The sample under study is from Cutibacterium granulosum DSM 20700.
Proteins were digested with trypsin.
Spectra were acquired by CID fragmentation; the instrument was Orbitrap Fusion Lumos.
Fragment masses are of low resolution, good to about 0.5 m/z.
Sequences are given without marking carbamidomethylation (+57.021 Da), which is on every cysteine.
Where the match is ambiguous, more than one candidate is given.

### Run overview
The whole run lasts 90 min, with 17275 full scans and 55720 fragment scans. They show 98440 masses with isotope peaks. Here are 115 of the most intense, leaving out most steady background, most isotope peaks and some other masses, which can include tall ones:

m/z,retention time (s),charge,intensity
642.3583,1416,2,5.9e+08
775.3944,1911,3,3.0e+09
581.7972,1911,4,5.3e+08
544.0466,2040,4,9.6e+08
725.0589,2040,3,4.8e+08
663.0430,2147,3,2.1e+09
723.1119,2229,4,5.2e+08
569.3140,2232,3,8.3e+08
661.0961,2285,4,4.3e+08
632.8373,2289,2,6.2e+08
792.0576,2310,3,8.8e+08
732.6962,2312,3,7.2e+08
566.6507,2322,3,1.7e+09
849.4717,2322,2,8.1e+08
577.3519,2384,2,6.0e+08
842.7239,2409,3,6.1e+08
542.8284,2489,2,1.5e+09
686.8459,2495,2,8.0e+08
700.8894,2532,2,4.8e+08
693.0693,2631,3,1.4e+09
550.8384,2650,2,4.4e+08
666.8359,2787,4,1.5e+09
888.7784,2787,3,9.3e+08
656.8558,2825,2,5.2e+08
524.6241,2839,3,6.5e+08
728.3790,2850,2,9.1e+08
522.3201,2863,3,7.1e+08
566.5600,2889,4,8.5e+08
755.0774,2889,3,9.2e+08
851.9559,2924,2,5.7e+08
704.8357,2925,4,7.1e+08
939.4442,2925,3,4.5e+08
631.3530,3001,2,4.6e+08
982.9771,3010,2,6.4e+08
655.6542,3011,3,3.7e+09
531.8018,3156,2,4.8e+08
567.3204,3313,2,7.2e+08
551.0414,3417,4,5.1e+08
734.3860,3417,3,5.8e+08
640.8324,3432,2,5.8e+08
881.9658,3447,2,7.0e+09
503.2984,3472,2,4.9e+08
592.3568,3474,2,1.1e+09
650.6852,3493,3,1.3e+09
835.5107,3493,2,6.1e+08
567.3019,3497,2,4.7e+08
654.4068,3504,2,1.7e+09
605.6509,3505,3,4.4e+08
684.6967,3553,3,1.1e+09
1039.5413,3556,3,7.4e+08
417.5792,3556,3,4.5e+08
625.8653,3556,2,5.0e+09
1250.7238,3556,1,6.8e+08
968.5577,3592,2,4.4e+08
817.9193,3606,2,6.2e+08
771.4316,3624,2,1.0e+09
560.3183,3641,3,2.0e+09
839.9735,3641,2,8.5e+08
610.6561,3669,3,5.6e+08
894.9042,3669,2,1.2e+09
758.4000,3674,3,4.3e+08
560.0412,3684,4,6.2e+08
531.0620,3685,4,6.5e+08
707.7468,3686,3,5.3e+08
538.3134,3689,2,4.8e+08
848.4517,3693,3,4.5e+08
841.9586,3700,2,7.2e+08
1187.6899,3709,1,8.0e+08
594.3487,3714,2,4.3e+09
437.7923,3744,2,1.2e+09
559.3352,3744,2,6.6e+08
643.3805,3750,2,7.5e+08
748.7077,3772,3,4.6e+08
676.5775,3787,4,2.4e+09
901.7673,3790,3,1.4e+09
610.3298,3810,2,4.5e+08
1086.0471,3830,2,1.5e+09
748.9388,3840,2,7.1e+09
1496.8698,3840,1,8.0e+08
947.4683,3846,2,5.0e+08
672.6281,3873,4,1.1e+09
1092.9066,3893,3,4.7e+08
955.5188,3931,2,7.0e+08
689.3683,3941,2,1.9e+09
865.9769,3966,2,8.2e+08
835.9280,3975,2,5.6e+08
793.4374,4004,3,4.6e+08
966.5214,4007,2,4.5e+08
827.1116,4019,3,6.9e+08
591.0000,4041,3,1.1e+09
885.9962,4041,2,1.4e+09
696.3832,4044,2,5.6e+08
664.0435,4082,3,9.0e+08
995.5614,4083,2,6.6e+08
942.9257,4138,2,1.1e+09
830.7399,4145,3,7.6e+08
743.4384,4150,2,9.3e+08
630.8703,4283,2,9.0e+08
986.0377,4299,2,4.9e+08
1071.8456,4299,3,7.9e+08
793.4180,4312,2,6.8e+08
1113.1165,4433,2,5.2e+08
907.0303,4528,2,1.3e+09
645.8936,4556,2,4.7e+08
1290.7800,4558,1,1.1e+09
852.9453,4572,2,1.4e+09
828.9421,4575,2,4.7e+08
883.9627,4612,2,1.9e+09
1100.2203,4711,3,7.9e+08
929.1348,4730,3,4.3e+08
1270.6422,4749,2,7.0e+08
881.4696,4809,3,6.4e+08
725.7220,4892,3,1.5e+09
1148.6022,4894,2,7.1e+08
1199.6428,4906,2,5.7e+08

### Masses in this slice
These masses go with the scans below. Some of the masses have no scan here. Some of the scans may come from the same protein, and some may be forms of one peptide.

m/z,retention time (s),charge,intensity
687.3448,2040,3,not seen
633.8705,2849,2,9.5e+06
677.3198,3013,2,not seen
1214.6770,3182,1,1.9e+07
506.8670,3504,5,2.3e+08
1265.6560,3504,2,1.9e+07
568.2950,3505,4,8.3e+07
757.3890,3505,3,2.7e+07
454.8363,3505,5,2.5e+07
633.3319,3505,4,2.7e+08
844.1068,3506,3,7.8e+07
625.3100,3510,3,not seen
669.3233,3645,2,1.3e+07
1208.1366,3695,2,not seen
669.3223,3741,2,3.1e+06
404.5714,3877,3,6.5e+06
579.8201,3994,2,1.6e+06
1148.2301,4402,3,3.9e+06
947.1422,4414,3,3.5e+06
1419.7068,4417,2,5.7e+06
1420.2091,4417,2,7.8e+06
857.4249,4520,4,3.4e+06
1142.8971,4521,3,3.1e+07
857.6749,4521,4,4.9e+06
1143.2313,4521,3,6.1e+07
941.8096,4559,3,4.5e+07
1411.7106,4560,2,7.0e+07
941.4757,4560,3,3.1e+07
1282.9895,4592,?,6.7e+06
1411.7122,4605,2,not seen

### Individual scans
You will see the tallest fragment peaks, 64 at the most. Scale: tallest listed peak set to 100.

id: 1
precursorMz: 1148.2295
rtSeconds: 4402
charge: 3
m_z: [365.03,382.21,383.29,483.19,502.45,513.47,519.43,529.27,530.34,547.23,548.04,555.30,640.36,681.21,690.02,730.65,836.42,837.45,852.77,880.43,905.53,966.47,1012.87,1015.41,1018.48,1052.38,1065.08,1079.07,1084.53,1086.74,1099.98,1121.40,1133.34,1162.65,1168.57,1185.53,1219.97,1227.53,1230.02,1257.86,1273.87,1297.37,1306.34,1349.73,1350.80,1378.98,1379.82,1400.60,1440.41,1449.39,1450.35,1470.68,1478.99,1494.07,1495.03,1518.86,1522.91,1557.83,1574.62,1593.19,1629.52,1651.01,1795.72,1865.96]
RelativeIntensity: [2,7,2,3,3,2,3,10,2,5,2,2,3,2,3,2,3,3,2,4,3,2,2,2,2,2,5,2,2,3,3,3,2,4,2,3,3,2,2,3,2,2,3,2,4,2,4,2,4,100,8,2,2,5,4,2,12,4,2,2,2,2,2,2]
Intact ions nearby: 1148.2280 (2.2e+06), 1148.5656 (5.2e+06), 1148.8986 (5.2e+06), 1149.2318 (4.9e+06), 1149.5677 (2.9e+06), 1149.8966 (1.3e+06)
Ions assigned:
836.42	y7
1052.38	y9 +TD
690.02	y13^2
1162.65	y22^2
1306.34	y25^2 +SSL
1557.83	y30^2
1593.19	y31^2 +A
547.23	b6
382.21	b5-18
529.27	b6-18
383.29	b5-18 isotope
530.34	b6-18 isotope
548.04	b6 isotope
Suggested sequence: SVAAAM(ox)PTSSSLSTTLLSDLDGAVVTDGRDFADR, 90%
From: [acyl-carrier-protein] S-malonyltransferase (L860_07730, A0A9X5LT60)

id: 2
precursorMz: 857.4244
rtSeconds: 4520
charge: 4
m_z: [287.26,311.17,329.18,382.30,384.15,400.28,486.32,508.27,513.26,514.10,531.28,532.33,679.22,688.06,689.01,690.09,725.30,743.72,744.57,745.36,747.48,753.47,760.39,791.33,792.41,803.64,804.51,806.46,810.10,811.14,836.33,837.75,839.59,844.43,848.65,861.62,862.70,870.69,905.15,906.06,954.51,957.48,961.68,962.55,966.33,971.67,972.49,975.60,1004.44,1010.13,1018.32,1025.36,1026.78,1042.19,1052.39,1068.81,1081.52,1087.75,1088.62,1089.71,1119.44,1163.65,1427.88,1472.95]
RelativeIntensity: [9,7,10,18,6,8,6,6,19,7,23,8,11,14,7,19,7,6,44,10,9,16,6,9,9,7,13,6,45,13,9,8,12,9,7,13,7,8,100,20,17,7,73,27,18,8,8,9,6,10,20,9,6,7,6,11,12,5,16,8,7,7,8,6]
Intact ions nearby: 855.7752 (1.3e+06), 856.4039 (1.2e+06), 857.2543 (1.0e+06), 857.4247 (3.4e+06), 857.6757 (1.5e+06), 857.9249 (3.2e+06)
Relative to scan 1, the neutral mass is about 16.00 Da lighter. The peaks in common include that scan's y7, y9 and y13^2. Shifted by that mass: scan 1's b6 to 531.28.
Ions assigned:
508.27	y4
836.33	y7 +GRD
1052.39	y9 +TD
690.09	y13^2
747.48	y14^2 +D
861.62	y16^2 +DL
905.15	y17^2 +S
961.68	y18^2 +L
1018.32	y19^2 +L
679.22	y19^3
1068.81	y20^2 +T
1119.44	y21^2 +T
966.33	y28^3
1010.13	y29^3 +M
329.18	b4
400.28	b5 +A
531.28	b6 +M
753.47	b16^2
810.10	b17^2 +L
1025.36	b21^2
311.17	b4-18
382.30	b5-18
513.26	b6-18
972.49	b11-18
844.43	b18-18^2
514.10	b6-18 isotope
532.33	b6 isotope
Suggested sequence: SVAAAMPTSSSLSTTLLSDLDGAVVTDGRDFADR, 99%
From: [acyl-carrier-protein] S-malonyltransferase (L860_07730, A0A9X5LT60)

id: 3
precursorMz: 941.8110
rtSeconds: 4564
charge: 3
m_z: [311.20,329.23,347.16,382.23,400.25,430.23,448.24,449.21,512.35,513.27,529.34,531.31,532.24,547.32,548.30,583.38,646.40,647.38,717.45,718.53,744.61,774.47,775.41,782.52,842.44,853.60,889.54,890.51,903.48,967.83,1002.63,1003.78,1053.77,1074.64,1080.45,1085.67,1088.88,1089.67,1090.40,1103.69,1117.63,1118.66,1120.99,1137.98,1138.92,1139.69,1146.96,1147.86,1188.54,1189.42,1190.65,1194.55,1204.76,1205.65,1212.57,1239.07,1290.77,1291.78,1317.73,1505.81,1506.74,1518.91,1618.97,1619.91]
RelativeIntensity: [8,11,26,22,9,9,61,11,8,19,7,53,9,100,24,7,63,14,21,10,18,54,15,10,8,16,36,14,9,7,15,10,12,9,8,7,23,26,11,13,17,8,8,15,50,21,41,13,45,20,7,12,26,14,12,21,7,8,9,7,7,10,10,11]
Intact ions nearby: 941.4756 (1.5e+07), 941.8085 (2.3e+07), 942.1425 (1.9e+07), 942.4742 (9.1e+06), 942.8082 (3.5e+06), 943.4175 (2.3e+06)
Ions assigned:
347.16	y3 +DGR
448.24	y4 +T
547.32	y5 +V
646.40	y6 +V
717.45	y7 +A
774.47	y8 +G
889.54	y9 +D
1002.63	y10 +L
1117.63	y11 +D
1204.76	y12 +S
1317.73	y13 +L
1146.96	y23^2
1212.57	y24^2 +M
329.23	b4
400.25	b5 +A
531.31	b6 +M
903.48	b10
1103.69	b12 +SL
1190.65	b13 +S
1291.78	b14 +T
1505.81	b16 +TL
1618.97	b17 +L
853.60	b18^2 +S
967.83	b20^2 +DL
1053.77	b22^2 +DG
1138.92	b24^2 +AV
1188.54	b25^2 +V
430.23	y4-18
529.34	y5-18
311.20	b4-18
382.23	b5-18
513.27	b6-18
1085.67	b12-18
744.61	b16-18^2
449.21	y4 isotope
532.24	b6 isotope
548.30	y5 isotope
647.38	y6 isotope
718.53	y7 isotope
775.41	y8 isotope
890.51	y9 isotope
1003.78	y10 isotope
1118.66	y11 isotope
1205.65	y12 isotope
1506.74	b16 isotope
1619.91	b17 isotope
Suggested sequence: SVAAAMPTSSSLSTTLLSDLDGAVVTDGR as its M+1 isotope, 99%
From: [acyl-carrier-protein] S-malonyltransferase (L860_07730, A0A9X5LT60)

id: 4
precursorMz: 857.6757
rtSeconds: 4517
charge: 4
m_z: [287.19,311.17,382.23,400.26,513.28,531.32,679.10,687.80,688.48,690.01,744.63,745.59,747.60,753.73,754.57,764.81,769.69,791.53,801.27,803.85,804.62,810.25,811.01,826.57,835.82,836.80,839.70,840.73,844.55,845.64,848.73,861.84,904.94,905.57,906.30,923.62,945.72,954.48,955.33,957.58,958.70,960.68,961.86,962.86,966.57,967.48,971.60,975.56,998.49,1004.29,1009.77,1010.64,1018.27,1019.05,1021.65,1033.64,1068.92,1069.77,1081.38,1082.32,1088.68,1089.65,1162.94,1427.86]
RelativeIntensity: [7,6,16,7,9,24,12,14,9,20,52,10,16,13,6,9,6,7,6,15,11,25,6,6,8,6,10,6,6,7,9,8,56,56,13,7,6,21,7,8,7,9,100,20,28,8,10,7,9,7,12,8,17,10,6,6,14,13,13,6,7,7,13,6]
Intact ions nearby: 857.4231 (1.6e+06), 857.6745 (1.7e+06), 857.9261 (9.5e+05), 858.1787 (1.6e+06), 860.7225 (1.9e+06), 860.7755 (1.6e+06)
Ions assigned:
690.01	y13^2
747.60	y14^2 +D
803.85	y15^2 +L
904.94	y17^2 +SD
961.86	y18^2 +L
1018.27	y19^2 +L
679.10	y19^3
1068.92	y20^2 +T
1162.94	y22^2 +ST
1033.64	y30^3
400.26	b5
531.32	b6 +M
810.25	b17^2
311.17	b4-18
382.23	b5-18
513.28	b6-18
844.55	b18-18^2
Suggested sequence: SVAAAMPTSSSLSTTLLSDLDGAVVTDGRDFADR as its M+1 isotope, 90%
From: [acyl-carrier-protein] S-malonyltransferase (L860_07730, A0A9X5LT60)

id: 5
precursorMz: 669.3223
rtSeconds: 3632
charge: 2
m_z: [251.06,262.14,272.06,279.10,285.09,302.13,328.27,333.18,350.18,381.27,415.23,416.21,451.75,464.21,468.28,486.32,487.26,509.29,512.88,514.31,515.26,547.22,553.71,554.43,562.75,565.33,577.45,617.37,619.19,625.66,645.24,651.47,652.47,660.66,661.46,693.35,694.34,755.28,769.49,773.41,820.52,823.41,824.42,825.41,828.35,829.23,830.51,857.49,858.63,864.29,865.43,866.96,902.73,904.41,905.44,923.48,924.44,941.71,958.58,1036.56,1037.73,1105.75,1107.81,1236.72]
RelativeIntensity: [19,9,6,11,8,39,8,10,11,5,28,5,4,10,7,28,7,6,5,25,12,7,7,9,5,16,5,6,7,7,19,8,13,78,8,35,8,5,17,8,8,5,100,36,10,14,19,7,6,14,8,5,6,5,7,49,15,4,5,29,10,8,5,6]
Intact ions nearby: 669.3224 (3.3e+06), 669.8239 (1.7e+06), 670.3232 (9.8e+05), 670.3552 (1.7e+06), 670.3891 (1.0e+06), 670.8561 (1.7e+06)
Ions assigned:
262.14	y2 +SR
333.18	y3 +A
464.21	y4 +M
565.33	y5 +T
693.35	y6 +Q
824.42	y7 +M
923.48	y8 +V
1036.56	y9 +L
302.13	b2 +WD
415.23	b3 +L
514.31	b4 +V
645.24	b5 +M
773.41	b6 +Q
547.22	y5-18
905.44	y8-18
285.09	b2-17
857.49	b7-17
486.32	a4
617.37	a5
660.66	precursor-18^2
416.21	b3 isotope
694.34	y6 isotope
825.41	y7 isotope
924.44	y8 isotope
1037.73	y9 isotope
Suggested sequence: WDLVMQTMASR, 99%
From: [acyl-carrier-protein] S-malonyltransferase (L860_07730, A0A9X5LT60)

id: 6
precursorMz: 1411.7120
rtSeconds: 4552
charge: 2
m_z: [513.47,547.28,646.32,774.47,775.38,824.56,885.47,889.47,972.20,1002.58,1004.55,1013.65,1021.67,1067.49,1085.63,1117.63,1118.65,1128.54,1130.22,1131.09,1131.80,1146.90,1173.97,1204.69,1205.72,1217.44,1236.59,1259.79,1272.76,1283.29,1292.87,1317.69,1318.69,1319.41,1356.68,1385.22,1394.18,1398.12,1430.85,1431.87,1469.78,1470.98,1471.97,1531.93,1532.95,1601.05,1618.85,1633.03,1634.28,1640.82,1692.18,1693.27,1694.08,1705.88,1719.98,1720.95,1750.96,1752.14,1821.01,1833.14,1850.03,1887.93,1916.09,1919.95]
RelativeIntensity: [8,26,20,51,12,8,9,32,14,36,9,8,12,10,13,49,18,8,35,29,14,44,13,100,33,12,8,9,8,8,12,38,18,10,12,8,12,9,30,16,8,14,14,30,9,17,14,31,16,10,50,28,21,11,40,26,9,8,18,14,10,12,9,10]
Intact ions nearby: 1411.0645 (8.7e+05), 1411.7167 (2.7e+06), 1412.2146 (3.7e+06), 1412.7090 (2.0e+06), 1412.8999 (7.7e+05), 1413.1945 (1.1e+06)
Ions assigned:
547.28	y5
646.32	y6 +V
774.47	y8 +GA
889.47	y9 +D
1002.58	y10 +L
1117.63	y11 +D
1204.69	y12 +S
1317.69	y13 +L
1430.85	y14 +L
1531.93	y15 +T
1633.03	y16 +T
1719.98	y17 +S
1833.14	y18 +L
1919.95	y19 +S
1146.90	y23^2
1283.29	y26^2 +AAM
1618.85	b17
1705.88	b18 +S
1821.01	b19 +D
513.47	b6-18
885.47	b10-18
1085.63	b12-18
1916.09	b20-18
775.38	y8 isotope
1118.65	y11 isotope
1205.72	y12 isotope
1318.69	y13 isotope
1431.87	y14 isotope
1532.95	y15 isotope
1720.95	y17 isotope
Suggested sequence: SVAAAMPTSSSLSTTLLSDLDGAVVTDGR, 99%
From: [acyl-carrier-protein] S-malonyltransferase (L860_07730, A0A9X5LT60)

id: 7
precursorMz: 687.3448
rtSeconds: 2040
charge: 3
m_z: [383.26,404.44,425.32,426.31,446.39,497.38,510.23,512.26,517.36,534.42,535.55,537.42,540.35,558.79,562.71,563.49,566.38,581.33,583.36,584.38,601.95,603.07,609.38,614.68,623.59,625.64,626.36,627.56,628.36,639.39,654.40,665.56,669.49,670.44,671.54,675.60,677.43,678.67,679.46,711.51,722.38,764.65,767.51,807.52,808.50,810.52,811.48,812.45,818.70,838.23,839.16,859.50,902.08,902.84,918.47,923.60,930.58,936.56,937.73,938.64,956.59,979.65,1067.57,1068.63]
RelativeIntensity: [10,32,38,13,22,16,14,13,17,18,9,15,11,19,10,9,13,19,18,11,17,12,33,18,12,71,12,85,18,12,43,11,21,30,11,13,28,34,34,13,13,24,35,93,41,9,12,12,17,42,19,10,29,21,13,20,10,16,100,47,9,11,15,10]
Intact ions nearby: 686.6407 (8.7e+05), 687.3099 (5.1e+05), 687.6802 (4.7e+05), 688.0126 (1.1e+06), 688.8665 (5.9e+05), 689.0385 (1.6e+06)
Ions assigned:
425.32	y3 +HLR
540.35	y4 +D
639.39	y5 +V
807.52	y7 +PA
404.44	y7^2
936.56	y8 +E
1067.57	y9 +M
534.42	y9^2
764.65	y13^2
838.23	y14^2 +F
902.08	y16^2 +GA
937.73	y17^2 +A
625.64	y17^3
670.44	b7
497.38	b10^2 +SVH
627.56	b12^2 +ME
711.51	b14^2 +PA
818.70	b16^2 +VD
426.31	y3 isotope
671.54	b7 isotope
808.50	y7 isotope
1068.63	y9 isotope
Suggested sequence: SVAGAFHSVHMEPAVDHLR, 99%
From: [acyl-carrier-protein] S-malonyltransferase (L860_07730, A0A9X5LT60)

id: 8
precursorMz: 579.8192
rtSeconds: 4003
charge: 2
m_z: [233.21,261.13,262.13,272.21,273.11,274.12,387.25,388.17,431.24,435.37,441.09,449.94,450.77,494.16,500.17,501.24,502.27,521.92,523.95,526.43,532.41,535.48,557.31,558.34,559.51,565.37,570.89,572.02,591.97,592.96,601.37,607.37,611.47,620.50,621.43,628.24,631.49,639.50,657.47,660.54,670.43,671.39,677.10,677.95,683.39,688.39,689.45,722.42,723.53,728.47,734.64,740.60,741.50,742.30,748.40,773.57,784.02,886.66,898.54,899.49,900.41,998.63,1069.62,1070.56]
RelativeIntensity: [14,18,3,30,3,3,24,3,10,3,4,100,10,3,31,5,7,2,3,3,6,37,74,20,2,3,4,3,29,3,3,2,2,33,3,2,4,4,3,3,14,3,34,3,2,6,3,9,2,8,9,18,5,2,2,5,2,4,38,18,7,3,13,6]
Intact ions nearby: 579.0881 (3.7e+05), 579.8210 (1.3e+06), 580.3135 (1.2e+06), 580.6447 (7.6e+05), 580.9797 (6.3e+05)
Ions assigned:
431.24	y4
502.27	y5 +A
601.37	y6 +V
688.39	y7 +S
898.54	y9 +PL
449.94	y9^2
261.13	b2 +LF
657.47	b6
728.47	b7 +A
670.43	y7-18
639.50	b6-18
233.21	a2
570.89	precursor-18^2
671.39	y7-18 isotope
689.45	y7 isotope
899.49	y9 isotope
Suggested sequence: LFPLSVAGAFH, 99%
From: [acyl-carrier-protein] S-malonyltransferase (L860_07730, A0A9X5LT60)

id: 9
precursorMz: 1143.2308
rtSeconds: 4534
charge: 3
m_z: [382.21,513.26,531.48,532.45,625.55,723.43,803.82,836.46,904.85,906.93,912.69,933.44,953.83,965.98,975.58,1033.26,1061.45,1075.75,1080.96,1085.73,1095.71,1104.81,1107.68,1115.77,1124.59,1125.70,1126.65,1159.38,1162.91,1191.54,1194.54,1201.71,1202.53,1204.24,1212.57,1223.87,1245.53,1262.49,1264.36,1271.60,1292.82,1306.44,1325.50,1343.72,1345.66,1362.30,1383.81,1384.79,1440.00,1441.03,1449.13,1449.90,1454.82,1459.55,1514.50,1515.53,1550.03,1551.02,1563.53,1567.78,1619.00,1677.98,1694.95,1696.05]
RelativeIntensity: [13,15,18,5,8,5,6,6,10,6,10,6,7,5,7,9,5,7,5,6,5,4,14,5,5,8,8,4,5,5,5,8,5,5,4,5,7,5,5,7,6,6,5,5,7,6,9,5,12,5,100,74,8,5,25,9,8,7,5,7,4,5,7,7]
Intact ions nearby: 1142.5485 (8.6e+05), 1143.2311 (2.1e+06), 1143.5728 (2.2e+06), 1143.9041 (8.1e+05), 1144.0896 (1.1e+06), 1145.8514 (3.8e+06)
Ions assigned:
836.46	y7
904.85	y17^2
1306.44	y25^2
1449.13	y28^2 +PTS
1514.50	y29^2 +M
1550.03	y30^2 +A
531.48	b6
1619.00	b17
933.44	y8-18
1440.00	y28-18^2
382.21	b5-18
513.26	b6-18
532.45	b6 isotope
Suggested sequence: SVAAAMPTSSSLSTTLLSDLDGAVVTDGRDFADR as its M+1 isotope, 90%
From: [acyl-carrier-protein] S-malonyltransferase (L860_07730, A0A9X5LT60)

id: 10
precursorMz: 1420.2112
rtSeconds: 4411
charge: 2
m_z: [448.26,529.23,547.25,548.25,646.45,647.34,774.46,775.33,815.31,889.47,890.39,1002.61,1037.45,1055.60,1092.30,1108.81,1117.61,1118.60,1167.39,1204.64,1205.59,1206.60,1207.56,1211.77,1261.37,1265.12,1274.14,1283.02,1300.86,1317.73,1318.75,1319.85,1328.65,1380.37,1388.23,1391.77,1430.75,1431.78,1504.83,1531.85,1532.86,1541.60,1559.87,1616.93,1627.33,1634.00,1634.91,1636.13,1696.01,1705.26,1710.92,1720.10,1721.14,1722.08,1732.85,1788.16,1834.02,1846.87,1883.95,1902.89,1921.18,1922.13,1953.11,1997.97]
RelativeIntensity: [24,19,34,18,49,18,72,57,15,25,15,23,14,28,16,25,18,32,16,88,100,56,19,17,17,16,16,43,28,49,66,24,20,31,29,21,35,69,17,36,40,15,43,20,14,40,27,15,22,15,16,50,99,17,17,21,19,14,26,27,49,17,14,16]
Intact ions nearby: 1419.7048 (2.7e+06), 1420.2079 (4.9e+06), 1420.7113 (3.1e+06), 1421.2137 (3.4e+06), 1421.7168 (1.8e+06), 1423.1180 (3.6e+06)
Ions assigned:
448.26	y4
646.45	y6 +VV
774.46	y8 +GA
889.47	y9 +D
1002.61	y10 +L
1117.61	y11 +D
1204.64	y12 +S
1317.73	y13 +L
1430.75	y14 +L
1531.85	y15 +T
1720.10	y17 +ST
1634.91	b17
1616.93	b17-18
529.23	b6-18 or y5-18
547.25	y5 or b6
647.34	y6 isotope
890.39	y9 isotope
1532.86	y15 isotope
Suggested sequence: SVAAAM(ox)PTSSSLSTTLLSDLDGAVVTDGR as its M+1 isotope, 90%
From: [acyl-carrier-protein] S-malonyltransferase (L860_07730, A0A9X5LT60)

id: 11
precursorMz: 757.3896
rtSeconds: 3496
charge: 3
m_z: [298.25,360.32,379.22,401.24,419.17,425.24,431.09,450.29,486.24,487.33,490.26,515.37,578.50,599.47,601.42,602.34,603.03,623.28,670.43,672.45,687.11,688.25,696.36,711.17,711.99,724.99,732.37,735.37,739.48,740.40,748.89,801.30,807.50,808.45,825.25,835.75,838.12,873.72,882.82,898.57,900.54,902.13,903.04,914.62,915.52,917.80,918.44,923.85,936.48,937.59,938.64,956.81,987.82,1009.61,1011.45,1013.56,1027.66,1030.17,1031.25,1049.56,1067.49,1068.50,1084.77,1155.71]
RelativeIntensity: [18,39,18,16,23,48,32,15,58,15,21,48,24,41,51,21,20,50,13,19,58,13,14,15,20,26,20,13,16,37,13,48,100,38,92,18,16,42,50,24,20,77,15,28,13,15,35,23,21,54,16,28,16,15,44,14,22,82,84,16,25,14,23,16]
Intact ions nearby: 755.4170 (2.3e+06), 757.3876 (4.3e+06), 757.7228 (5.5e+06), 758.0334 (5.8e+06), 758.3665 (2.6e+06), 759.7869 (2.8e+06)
Relative to scan 7, the neutral mass is about 210.13 Da heavier. Shared peaks include scan 7's y3, y7, y8, y9, y14^2, y16^2 and y17^2. Shifted by that mass, divided by the ion's charge: that scan's b12^2 to 732.37 (b14^2 here), b16^2 to 923.85 (b18^2 here).
Ions assigned:
425.24	y3 +HLR
807.50	y7
936.48	y8 +E
1067.49	y9 +M
603.03	y10^2 +H
838.12	y14^2
873.72	y15^2 +A
902.13	y16^2 +G
937.59	y17^2 +A
298.25	b3 +PLS
732.37	b14^2
923.85	b18^2
1049.56	y9-18
379.22	b4-18
450.29	b5-18
914.62	b18-18^2
808.45	y7 isotope
1068.50	y9 isotope
Suggested sequence: PLSVAGAFHSVHMEPAVDHLR, 99%
From: [acyl-carrier-protein] S-malonyltransferase (L860_07730, A0A9X5LT60)

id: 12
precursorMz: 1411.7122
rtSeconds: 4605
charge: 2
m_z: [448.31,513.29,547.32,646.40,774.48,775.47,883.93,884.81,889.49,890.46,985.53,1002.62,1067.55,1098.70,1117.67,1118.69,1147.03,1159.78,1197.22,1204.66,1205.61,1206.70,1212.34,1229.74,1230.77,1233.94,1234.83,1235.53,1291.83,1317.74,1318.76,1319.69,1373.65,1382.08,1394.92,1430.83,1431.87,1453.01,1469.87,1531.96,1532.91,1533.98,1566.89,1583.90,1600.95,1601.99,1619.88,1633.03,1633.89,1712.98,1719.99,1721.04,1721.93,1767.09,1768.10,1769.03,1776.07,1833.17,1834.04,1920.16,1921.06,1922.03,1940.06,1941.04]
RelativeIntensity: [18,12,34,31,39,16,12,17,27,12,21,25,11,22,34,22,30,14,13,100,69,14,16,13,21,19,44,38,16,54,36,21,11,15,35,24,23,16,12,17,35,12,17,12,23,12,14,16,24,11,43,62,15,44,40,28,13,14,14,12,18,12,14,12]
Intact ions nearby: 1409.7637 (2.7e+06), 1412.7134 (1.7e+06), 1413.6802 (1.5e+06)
The same precursor as scan 6. Shared peaks include that scan's y13, y14, y15, y16, y17, y18, y19 and y23^2.
Ions assigned:
448.31	y4
547.32	y5 +V
646.40	y6 +V
774.48	y8 +GA
889.49	y9 +D
1002.62	y10 +L
1117.67	y11 +D
1204.66	y12 +S
1317.74	y13 +L
1430.83	y14 +L
1531.96	y15 +T
1633.03	y16 +T
1719.99	y17 +S
1833.17	y18 +L
1920.16	y19 +S
1147.03	y23^2
1212.34	y24^2 +M
1291.83	b14
985.53	y10-17
513.29	b6-18
1600.95	b17-18
775.47	y8 isotope
890.46	y9 isotope
1118.69	y11 isotope
1205.61	y12 isotope
1318.76	y13 isotope
1431.87	y14 isotope
1601.99	b17-18 isotope
1834.04	y18 isotope
1921.06	y19 isotope
Suggested sequence: SVAAAMPTSSSLSTTLLSDLDGAVVTDGR, 99%
From: [acyl-carrier-protein] S-malonyltransferase (L860_07730, A0A9X5LT60)

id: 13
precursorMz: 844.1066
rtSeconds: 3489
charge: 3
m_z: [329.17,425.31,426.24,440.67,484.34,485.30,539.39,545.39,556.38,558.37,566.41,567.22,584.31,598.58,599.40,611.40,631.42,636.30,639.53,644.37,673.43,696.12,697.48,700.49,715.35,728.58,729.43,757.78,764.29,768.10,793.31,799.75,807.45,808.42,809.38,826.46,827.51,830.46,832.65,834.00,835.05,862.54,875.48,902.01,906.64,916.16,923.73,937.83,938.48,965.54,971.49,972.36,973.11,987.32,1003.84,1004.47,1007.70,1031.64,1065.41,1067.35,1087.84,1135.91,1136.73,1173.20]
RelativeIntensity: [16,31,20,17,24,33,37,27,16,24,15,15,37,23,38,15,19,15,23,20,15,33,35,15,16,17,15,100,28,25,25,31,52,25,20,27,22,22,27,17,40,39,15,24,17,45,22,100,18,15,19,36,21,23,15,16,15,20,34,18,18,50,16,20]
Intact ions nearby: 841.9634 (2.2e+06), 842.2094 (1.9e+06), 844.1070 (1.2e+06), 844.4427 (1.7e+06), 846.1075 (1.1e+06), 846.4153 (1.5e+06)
Relative to scan 11, the neutral mass is about 260.15 Da heavier. The two peak together, so the shorter may have broken off the longer in the ion source. Recurring here: that scan's y3, y7, y9 and y17^2. Shifted by that mass, divided by the ion's charge: that scan's b3 to 558.37 (b5 here), b14^2 to 862.54 (b16^2 here).
Ions assigned:
425.31	y3 +HLR
807.45	y7
1067.35	y9 +ME
696.12	y12^2 +SVH
764.29	y13^2 +H
937.83	y17^2
1135.91	y21^2
757.78	y21^3
558.37	b5
728.58	b7 +VA
862.54	b16^2
639.53	y5 or b6-18
902.01	y16^2 or b17-18^2
987.32	y18^2 or b19-18^2
808.42	y7 isotope
Suggested sequence: LFPLSVAGAFHSVHMEPAVDHLR, 90%
From: [acyl-carrier-protein] S-malonyltransferase (L860_07730, A0A9X5LT60)

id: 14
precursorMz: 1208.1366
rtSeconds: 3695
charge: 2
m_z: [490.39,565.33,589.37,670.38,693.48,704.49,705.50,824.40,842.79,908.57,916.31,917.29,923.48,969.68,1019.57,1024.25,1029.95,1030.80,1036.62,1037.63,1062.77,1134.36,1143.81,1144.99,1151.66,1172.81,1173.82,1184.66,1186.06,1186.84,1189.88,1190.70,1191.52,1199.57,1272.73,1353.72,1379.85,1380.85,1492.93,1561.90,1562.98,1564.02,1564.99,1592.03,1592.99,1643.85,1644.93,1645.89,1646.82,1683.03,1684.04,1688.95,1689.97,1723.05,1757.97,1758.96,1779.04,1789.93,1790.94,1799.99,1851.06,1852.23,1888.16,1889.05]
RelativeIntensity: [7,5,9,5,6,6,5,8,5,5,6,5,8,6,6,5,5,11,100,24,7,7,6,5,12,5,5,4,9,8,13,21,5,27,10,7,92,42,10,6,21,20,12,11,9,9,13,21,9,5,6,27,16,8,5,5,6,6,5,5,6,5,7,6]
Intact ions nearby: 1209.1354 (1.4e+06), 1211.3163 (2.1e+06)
Relative to scan 5, this peptide measures about 1077.63 Da heavier. Recurring here: that scan's y7, y8 and y9. Shifted by that mass: scan 5's b2 to 1379.85 (b12 here), b3 to 1492.93 (b13 here), b4 to 1592.03 (b14 here), b5 to 1723.05 (b15 here), b6 to 1851.06 (b16 here).
Ions assigned:
824.40	y7
923.48	y8 +V
1036.62	y9 +L
1151.66	y10 +D
1353.72	y11 +W(ox)
1062.77	b10
1379.85	b12 +W(ox)D
1492.93	b13 +L
1592.03	b14 +V
1723.05	b15 +M
1851.06	b16 +Q
1019.57	y9-17
1688.95	y14-17
908.57	y15-18^2
1037.63	y9 isotope
1380.85	b12 isotope
1592.99	b14 isotope
1689.97	y14-17 isotope
1852.23	b16 isotope
Suggested sequence: LVAQVAQPVRW(ox)DLVMQTMASR, 90%
From: [acyl-carrier-protein] S-malonyltransferase (L860_07730, A0A9X5LT60)

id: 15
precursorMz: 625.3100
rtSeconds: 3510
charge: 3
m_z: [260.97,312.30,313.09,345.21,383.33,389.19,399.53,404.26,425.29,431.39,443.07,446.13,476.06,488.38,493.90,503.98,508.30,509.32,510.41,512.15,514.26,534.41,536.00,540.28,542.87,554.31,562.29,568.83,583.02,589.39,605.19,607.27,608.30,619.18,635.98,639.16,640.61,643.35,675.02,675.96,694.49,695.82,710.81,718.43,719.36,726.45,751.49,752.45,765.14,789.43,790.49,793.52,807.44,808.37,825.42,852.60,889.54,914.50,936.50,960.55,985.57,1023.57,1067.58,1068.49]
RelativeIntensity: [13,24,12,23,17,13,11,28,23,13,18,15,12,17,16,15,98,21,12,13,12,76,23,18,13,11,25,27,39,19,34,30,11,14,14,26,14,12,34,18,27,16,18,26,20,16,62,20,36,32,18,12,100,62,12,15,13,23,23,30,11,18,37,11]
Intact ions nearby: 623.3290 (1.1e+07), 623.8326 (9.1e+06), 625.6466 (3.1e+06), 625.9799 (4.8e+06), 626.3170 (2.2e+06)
Relative to scan 7, this peptide measures about 186.10 Da lighter. Shared peaks include scan 7's y3, y4, y8 and y9.
Ions assigned:
425.29	y3 +HLR
540.28	y4 +D
936.50	y8
1067.58	y9 +M
695.82	y12^2 +SVH
583.02	b11^2
404.26	b8^2 or y7^2
534.41	y9^2 or b10^2
789.43	b8-18 or y7-18
807.44	y7 or b8
1068.49	y9 isotope
Suggested sequence: AGAFHSVHMEPAVDHLR, 98%
From: [acyl-carrier-protein] S-malonyltransferase (L860_07730, A0A9X5LT60)

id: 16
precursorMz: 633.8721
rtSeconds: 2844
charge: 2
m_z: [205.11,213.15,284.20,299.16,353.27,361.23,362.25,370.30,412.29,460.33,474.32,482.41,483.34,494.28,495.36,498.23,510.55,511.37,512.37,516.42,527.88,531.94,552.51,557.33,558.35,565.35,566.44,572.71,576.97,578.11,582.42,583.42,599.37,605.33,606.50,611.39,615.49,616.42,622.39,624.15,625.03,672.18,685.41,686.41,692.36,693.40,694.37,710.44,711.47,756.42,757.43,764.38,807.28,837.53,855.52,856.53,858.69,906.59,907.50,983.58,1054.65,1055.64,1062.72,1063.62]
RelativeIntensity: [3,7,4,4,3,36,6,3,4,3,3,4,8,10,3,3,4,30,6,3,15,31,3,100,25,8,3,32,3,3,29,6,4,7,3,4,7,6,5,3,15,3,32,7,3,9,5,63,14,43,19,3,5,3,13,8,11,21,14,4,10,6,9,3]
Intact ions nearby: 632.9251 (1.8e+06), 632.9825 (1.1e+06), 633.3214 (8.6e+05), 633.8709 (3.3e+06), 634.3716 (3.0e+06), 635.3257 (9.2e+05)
Ions assigned:
205.11	y1 +W
361.23	y2 +R
460.33	y3 +V
557.33	y4 +P
685.41	y5 +Q
756.42	y6 +A
855.52	y7 +V
983.58	y8 +Q
1054.65	y9 +A
527.88	y9^2
213.15	b2 +LV
284.20	b3 +A
412.29	b4 +Q
511.37	b5 +V
582.42	b6 +A
710.44	b7 +Q
906.59	b9 +PV
1062.72	b10 +R
531.94	b10^2
837.53	y7-18
494.28	b5-17
565.35	b6-17
692.36	b7-18
693.40	b7-17
625.03	precursor-18^2
362.25	y2 isotope
495.36	b5-17 isotope
512.37	b5 isotope
558.35	y4 isotope
566.44	b6-17 isotope
583.42	b6 isotope
686.41	y5 isotope
694.37	b7-17 isotope
711.47	b7 isotope
757.43	y6 isotope
856.53	y7 isotope
907.50	b9 isotope
1055.64	y9 isotope
1063.62	b10 isotope
Suggested sequence: LVAQVAQPVRW, 99%
From: [acyl-carrier-protein] S-malonyltransferase (L860_07730, A0A9X5LT60)

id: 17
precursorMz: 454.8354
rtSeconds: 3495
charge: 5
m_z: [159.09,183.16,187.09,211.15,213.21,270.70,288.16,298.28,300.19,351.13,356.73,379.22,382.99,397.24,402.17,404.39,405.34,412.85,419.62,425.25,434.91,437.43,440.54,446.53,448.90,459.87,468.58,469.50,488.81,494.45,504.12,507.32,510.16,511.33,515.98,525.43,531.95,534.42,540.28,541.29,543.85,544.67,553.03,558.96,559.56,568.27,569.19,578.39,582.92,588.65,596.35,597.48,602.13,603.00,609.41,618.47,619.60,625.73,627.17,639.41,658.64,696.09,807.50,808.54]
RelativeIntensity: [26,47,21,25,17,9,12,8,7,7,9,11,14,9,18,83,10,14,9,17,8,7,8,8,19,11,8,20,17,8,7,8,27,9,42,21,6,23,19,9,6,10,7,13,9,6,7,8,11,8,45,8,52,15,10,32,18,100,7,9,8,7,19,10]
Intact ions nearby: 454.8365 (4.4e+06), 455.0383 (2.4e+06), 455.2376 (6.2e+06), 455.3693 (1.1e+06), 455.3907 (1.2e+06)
The same neutral mass as scan 11, at another charge and at about the same time. The peaks in common include that scan's b3, y3 and y7.
Ions assigned:
288.16	y2 +LR
425.25	y3 +H
213.21	y3^2
540.28	y4 +D
270.70	y4^2
639.41	y5 +V
807.50	y7 +PA
404.39	y7^2
696.09	y12^2
625.73	y17^3
211.15	b2 +PL
298.28	b3 +S
397.24	b4 +V
596.35	b7 +AGA
379.22	b4-18
507.32	b6-18
183.16	a2
541.29	y4 isotope
597.48	b7 isotope
808.54	y7 isotope
Suggested sequence: PLSVAGAFHSVHMEPAVDHLR, 99%
From: [acyl-carrier-protein] S-malonyltransferase (L860_07730, A0A9X5LT60)

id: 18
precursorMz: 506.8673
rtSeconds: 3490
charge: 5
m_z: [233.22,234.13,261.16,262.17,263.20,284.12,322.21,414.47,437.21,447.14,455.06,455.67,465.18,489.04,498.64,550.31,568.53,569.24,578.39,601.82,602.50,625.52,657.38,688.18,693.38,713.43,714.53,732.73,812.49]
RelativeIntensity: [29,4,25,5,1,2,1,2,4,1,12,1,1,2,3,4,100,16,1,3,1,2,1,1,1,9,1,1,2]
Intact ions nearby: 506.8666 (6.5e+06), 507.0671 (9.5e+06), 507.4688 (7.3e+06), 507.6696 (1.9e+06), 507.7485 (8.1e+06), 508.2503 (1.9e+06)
Ions assigned:
261.16	b2 +LF
233.22	a2
Suggested sequence: LFPLSVAGAFHSVHMEPAVDHLR, 60%
From: [acyl-carrier-protein] S-malonyltransferase (L860_07730, A0A9X5LT60), if the peptide is right

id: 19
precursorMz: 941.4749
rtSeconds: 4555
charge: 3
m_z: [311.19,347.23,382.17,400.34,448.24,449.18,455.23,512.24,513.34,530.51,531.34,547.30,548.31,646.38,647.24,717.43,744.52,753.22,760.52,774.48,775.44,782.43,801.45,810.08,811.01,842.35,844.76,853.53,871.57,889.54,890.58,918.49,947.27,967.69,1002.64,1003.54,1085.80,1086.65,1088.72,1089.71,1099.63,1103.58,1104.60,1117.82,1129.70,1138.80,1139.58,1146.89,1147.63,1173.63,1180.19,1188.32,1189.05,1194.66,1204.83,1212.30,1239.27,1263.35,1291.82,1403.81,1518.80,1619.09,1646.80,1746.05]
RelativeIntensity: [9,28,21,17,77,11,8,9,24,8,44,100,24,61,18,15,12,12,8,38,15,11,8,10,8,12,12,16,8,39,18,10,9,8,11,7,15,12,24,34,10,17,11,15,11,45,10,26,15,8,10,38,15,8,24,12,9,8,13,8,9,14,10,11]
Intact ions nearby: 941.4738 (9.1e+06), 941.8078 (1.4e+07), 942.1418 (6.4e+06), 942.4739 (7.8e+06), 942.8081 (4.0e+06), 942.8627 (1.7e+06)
The same neutral mass as scan 6, in a different charge state and at about the same time. Recurring here: scan 6's y5, y6, y8, y9, y10 and y23^2.
Ions assigned:
347.23	y3 +DGR
448.24	y4 +T
547.30	y5 +V
646.38	y6 +V
717.43	y7 +A
774.48	y8 +G
889.54	y9 +D
1002.64	y10 +L
1146.89	y23^2
1212.30	y24^2 +M
400.34	b5
531.34	b6 +M
1103.58	b12
1291.82	b14 +ST
810.08	b17^2 +TLL
853.53	b18^2 +S
967.69	b20^2 +DL
1138.80	b24^2
1188.32	b25^2 +V
871.57	y9-18
1099.63	y11-18
311.19	b4-18
513.34	b6-18
1173.63	b13-17
744.52	b16-18^2
1129.70	b24-18^2
449.18	y4 isotope
548.31	y5 isotope
647.24	y6 isotope
775.44	y8 isotope
890.58	y9 isotope
1003.54	y10 isotope
1104.60	b12 isotope
Suggested sequence: SVAAAMPTSSSLSTTLLSDLDGAVVTDGR, 99%
From: [acyl-carrier-protein] S-malonyltransferase (L860_07730, A0A9X5LT60)

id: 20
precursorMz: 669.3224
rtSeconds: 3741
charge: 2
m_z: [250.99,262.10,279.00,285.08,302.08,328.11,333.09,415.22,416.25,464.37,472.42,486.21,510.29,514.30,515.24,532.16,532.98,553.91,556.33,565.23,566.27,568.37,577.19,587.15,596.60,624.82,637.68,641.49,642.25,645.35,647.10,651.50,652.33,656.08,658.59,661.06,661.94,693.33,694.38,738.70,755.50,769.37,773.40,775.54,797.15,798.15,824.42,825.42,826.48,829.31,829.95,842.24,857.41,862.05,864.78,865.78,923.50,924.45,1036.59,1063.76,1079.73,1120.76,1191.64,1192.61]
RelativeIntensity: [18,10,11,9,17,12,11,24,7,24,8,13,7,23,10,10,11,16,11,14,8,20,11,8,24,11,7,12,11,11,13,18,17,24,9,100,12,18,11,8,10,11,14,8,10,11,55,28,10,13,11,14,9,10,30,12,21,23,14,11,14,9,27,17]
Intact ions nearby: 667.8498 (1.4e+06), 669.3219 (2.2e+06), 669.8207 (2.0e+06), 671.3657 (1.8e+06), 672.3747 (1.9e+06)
Same precursor as scan 5, but 2 min later. Recurring here: scan 5's y2, y3, y4, y5, y6, y7, y8 and y9.
Ions assigned:
262.10	y2 +SR
333.09	y3 +A
464.37	y4 +M
565.23	y5 +T
693.33	y6 +Q
824.42	y7 +M
923.50	y8 +V
1036.59	y9 +L
302.08	b2 +WD
415.22	b3 +L
514.30	b4 +V
645.35	b5 +M
773.40	b6 +Q
857.41	b7-17
486.21	a4
416.25	b3 isotope
515.24	b4 isotope
694.38	y6 isotope
825.42	y7 isotope
Suggested sequence: WDLVMQTMASR, 99%
From: [acyl-carrier-protein] S-malonyltransferase (L860_07730, A0A9X5LT60)

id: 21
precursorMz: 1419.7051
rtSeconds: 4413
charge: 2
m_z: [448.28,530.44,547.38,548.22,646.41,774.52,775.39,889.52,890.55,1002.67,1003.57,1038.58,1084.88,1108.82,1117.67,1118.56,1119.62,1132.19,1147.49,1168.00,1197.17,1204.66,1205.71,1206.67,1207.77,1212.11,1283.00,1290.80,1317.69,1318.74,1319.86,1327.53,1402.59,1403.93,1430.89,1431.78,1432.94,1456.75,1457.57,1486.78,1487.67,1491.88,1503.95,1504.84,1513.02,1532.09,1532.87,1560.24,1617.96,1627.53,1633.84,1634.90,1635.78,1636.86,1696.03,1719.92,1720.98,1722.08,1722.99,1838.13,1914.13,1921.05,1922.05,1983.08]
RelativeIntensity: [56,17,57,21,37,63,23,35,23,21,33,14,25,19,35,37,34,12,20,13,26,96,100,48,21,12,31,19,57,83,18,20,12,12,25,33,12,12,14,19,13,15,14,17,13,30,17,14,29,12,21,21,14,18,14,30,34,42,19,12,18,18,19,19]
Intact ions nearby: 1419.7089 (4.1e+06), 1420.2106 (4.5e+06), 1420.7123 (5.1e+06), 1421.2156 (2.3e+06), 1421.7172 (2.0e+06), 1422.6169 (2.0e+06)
Compared with scan 12, the neutral mass is about 15.99 Da heavier. The peaks in common include scan 12's y9, y10, y11, y12, y13, y14, y15 and y17.
Ions assigned:
448.28	y4
646.41	y6 +VV
774.52	y8 +GA
889.52	y9 +D
1002.67	y10 +L
1117.67	y11 +D
1204.66	y12 +S
1317.69	y13 +L
1430.89	y14 +L
1532.09	y15 +T
1719.92	y17 +ST
1722.08	b18
530.44	y5-17
1038.58	y21-18^2
547.38	y5 or b6
775.39	y8 isotope
890.55	y9 isotope
1720.98	y17 isotope
1722.99	b18 isotope
Suggested sequence: SVAAAM(ox)PTSSSLSTTLLSDLDGAVVTDGR, 99%
From: [acyl-carrier-protein] S-malonyltransferase (L860_07730, A0A9X5LT60)

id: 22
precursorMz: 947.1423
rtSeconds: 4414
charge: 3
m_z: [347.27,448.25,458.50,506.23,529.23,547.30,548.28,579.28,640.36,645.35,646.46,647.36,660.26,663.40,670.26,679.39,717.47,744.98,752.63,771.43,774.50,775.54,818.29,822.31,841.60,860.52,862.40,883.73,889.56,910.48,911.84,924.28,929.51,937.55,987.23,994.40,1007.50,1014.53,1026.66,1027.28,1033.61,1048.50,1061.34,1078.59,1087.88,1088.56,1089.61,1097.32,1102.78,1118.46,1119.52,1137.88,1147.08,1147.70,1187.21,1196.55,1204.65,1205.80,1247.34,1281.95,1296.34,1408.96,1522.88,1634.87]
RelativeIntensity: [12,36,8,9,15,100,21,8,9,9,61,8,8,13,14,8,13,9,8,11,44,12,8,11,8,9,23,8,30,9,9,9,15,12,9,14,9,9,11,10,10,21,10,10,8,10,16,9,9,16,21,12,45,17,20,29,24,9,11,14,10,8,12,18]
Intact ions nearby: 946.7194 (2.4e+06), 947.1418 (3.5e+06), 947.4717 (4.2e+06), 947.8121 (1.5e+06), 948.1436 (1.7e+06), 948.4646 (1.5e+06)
Ions assigned:
347.27	y3 +DGR
448.25	y4 +T
646.46	y6 +VV
717.47	y7 +A
774.50	y8 +G
889.56	y9 +D
1204.65	y12 +SDL
860.52	y17^2
1119.52	b12
1634.87	b17
818.29	b17^2
1097.32	b23^2
645.35	b14-18^2
752.63	b16-18^2
1187.21	b25-18^2
547.30	b6 or y5
1137.88	b24-18^2 or y23-18^2
647.36	y6 isotope
775.54	y8 isotope
1205.80	y12 isotope
Suggested sequence: SVAAAM(ox)PTSSSLSTTLLSDLDGAVVTDGR as its M+1 isotope, 90%
From: [acyl-carrier-protein] S-malonyltransferase (L860_07730, A0A9X5LT60)

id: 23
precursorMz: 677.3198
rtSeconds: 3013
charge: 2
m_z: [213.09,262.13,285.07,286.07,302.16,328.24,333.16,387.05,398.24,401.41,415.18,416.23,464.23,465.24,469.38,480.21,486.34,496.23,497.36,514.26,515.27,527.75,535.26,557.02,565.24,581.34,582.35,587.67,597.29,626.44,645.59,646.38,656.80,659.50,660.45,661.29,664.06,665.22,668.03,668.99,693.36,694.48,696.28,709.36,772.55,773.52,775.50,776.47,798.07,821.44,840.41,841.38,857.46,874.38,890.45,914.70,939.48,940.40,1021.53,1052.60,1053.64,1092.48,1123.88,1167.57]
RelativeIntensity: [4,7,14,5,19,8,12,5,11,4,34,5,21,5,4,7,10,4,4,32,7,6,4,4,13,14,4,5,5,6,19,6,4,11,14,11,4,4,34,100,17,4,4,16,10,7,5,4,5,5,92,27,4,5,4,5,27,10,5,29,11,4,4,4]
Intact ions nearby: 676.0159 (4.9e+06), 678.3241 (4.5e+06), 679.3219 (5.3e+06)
Against scan 20, the neutral mass is about 15.99 Da heavier. Shared peaks include that scan's b2, b3, b4, y2 and y3. Moved by the same mass: scan 20's y4 to 480.21, y5 to 581.34, y6 to 709.36, y7 to 840.41, y8 to 939.48.
Ions assigned:
262.13	y2 +SR
333.16	y3 +A
480.21	y4 +M(ox)
581.34	y5 +T
709.36	y6 +Q
840.41	y7 +M
939.48	y8 +V
1052.60	y9 +L
1167.57	y10 +D
302.16	b2 +WD
415.18	b3 +L
514.26	b4 +V
874.38	b7 +MQT
1021.53	b8 +M(ox)
1092.48	b9 +A
398.24	b3-17
496.23	b4-18
857.46	b7-17
486.34	a4
668.03	precursor-18^2
416.23	b3 isotope
515.27	b4 isotope
582.35	y5 isotope
841.38	y7 isotope
940.40	y8 isotope
1053.64	y9 isotope
Suggested sequence: WDLVMQTM(ox)ASR, 60%; alternatively WDLVM(ox)QTMASR, 40%
The doubt is over which residue is modified.
From: [acyl-carrier-protein] S-malonyltransferase (L860_07730, A0A9X5LT60)

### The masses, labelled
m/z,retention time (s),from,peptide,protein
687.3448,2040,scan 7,SVAGAFHSVHMEPAVDHLR,[acyl-carrier-protein] S-malonyltransferase (A0A9X5LT60)
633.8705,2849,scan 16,LVAQVAQPVRW,[acyl-carrier-protein] S-malonyltransferase (A0A9X5LT60)
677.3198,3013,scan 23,WDLVMQTM(ox)ASR (site uncertain),[acyl-carrier-protein] S-malonyltransferase (A0A9X5LT60)
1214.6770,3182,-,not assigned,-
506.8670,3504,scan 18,LFPLSVAGAFHSVHMEPAVDHLR (uncertain),"[acyl-carrier-protein] S-malonyltransferase (A0A9X5LT60), if the peptide is right"
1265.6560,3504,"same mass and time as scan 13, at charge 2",LFPLSVAGAFHSVHMEPAVDHLR,[acyl-carrier-protein] S-malonyltransferase (A0A9X5LT60)
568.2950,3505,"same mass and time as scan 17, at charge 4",PLSVAGAFHSVHMEPAVDHLR,[acyl-carrier-protein] S-malonyltransferase (A0A9X5LT60)
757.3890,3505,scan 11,PLSVAGAFHSVHMEPAVDHLR,[acyl-carrier-protein] S-malonyltransferase (A0A9X5LT60)
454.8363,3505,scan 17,PLSVAGAFHSVHMEPAVDHLR,[acyl-carrier-protein] S-malonyltransferase (A0A9X5LT60)
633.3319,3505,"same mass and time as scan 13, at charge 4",LFPLSVAGAFHSVHMEPAVDHLR,[acyl-carrier-protein] S-malonyltransferase (A0A9X5LT60)
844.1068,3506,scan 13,LFPLSVAGAFHSVHMEPAVDHLR,[acyl-carrier-protein] S-malonyltransferase (A0A9X5LT60)
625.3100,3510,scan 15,AGAFHSVHMEPAVDHLR,[acyl-carrier-protein] S-malonyltransferase (A0A9X5LT60)
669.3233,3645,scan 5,WDLVMQTMASR,[acyl-carrier-protein] S-malonyltransferase (A0A9X5LT60)
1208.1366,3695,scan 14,LVAQVAQPVRW(ox)DLVMQTMASR,[acyl-carrier-protein] S-malonyltransferase (A0A9X5LT60)
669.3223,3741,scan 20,WDLVMQTMASR,[acyl-carrier-protein] S-malonyltransferase (A0A9X5LT60)
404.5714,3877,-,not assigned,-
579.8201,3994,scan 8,LFPLSVAGAFH,[acyl-carrier-protein] S-malonyltransferase (A0A9X5LT60)
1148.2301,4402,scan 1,SVAAAM(ox)PTSSSLSTTLLSDLDGAVVTDGRDFADR,[acyl-carrier-protein] S-malonyltransferase (A0A9X5LT60)
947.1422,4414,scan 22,SVAAAM(ox)PTSSSLSTTLLSDLDGAVVTDGR as its M+1 isotope,[acyl-carrier-protein] S-malonyltransferase (A0A9X5LT60)
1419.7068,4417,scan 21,SVAAAM(ox)PTSSSLSTTLLSDLDGAVVTDGR,[acyl-carrier-protein] S-malonyltransferase (A0A9X5LT60)
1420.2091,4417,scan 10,SVAAAM(ox)PTSSSLSTTLLSDLDGAVVTDGR as its M+1 isotope,[acyl-carrier-protein] S-malonyltransferase (A0A9X5LT60)
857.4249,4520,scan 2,SVAAAMPTSSSLSTTLLSDLDGAVVTDGRDFADR,[acyl-carrier-protein] S-malonyltransferase (A0A9X5LT60)
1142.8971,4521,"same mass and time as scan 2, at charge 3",SVAAAMPTSSSLSTTLLSDLDGAVVTDGRDFADR,[acyl-carrier-protein] S-malonyltransferase (A0A9X5LT60)
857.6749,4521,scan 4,SVAAAMPTSSSLSTTLLSDLDGAVVTDGRDFADR as its M+1 isotope,[acyl-carrier-protein] S-malonyltransferase (A0A9X5LT60)
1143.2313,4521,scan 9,SVAAAMPTSSSLSTTLLSDLDGAVVTDGRDFADR as its M+1 isotope,[acyl-carrier-protein] S-malonyltransferase (A0A9X5LT60)
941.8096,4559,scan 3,SVAAAMPTSSSLSTTLLSDLDGAVVTDGR as its M+1 isotope,[acyl-carrier-protein] S-malonyltransferase (A0A9X5LT60)
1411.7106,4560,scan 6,SVAAAMPTSSSLSTTLLSDLDGAVVTDGR,[acyl-carrier-protein] S-malonyltransferase (A0A9X5LT60)
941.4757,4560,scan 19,SVAAAMPTSSSLSTTLLSDLDGAVVTDGR,[acyl-carrier-protein] S-malonyltransferase (A0A9X5LT60)
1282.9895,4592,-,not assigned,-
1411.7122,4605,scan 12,SVAAAMPTSSSLSTTLLSDLDGAVVTDGR,[acyl-carrier-protein] S-malonyltransferase (A0A9X5LT60)

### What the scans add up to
- Scans 1, 2, 3, 4, 5, 6, 7, 8, 9, 10, 11, 12, 13, 14, 15, 16, 17, 19, 20, 21, 22 and 23: 10 peptides of [acyl-carrier-protein] S-malonyltransferase (L860_07730, A0A9X5LT60). These scans cover residues 162-239 of its 293 residues. Scan 18 may belong here too.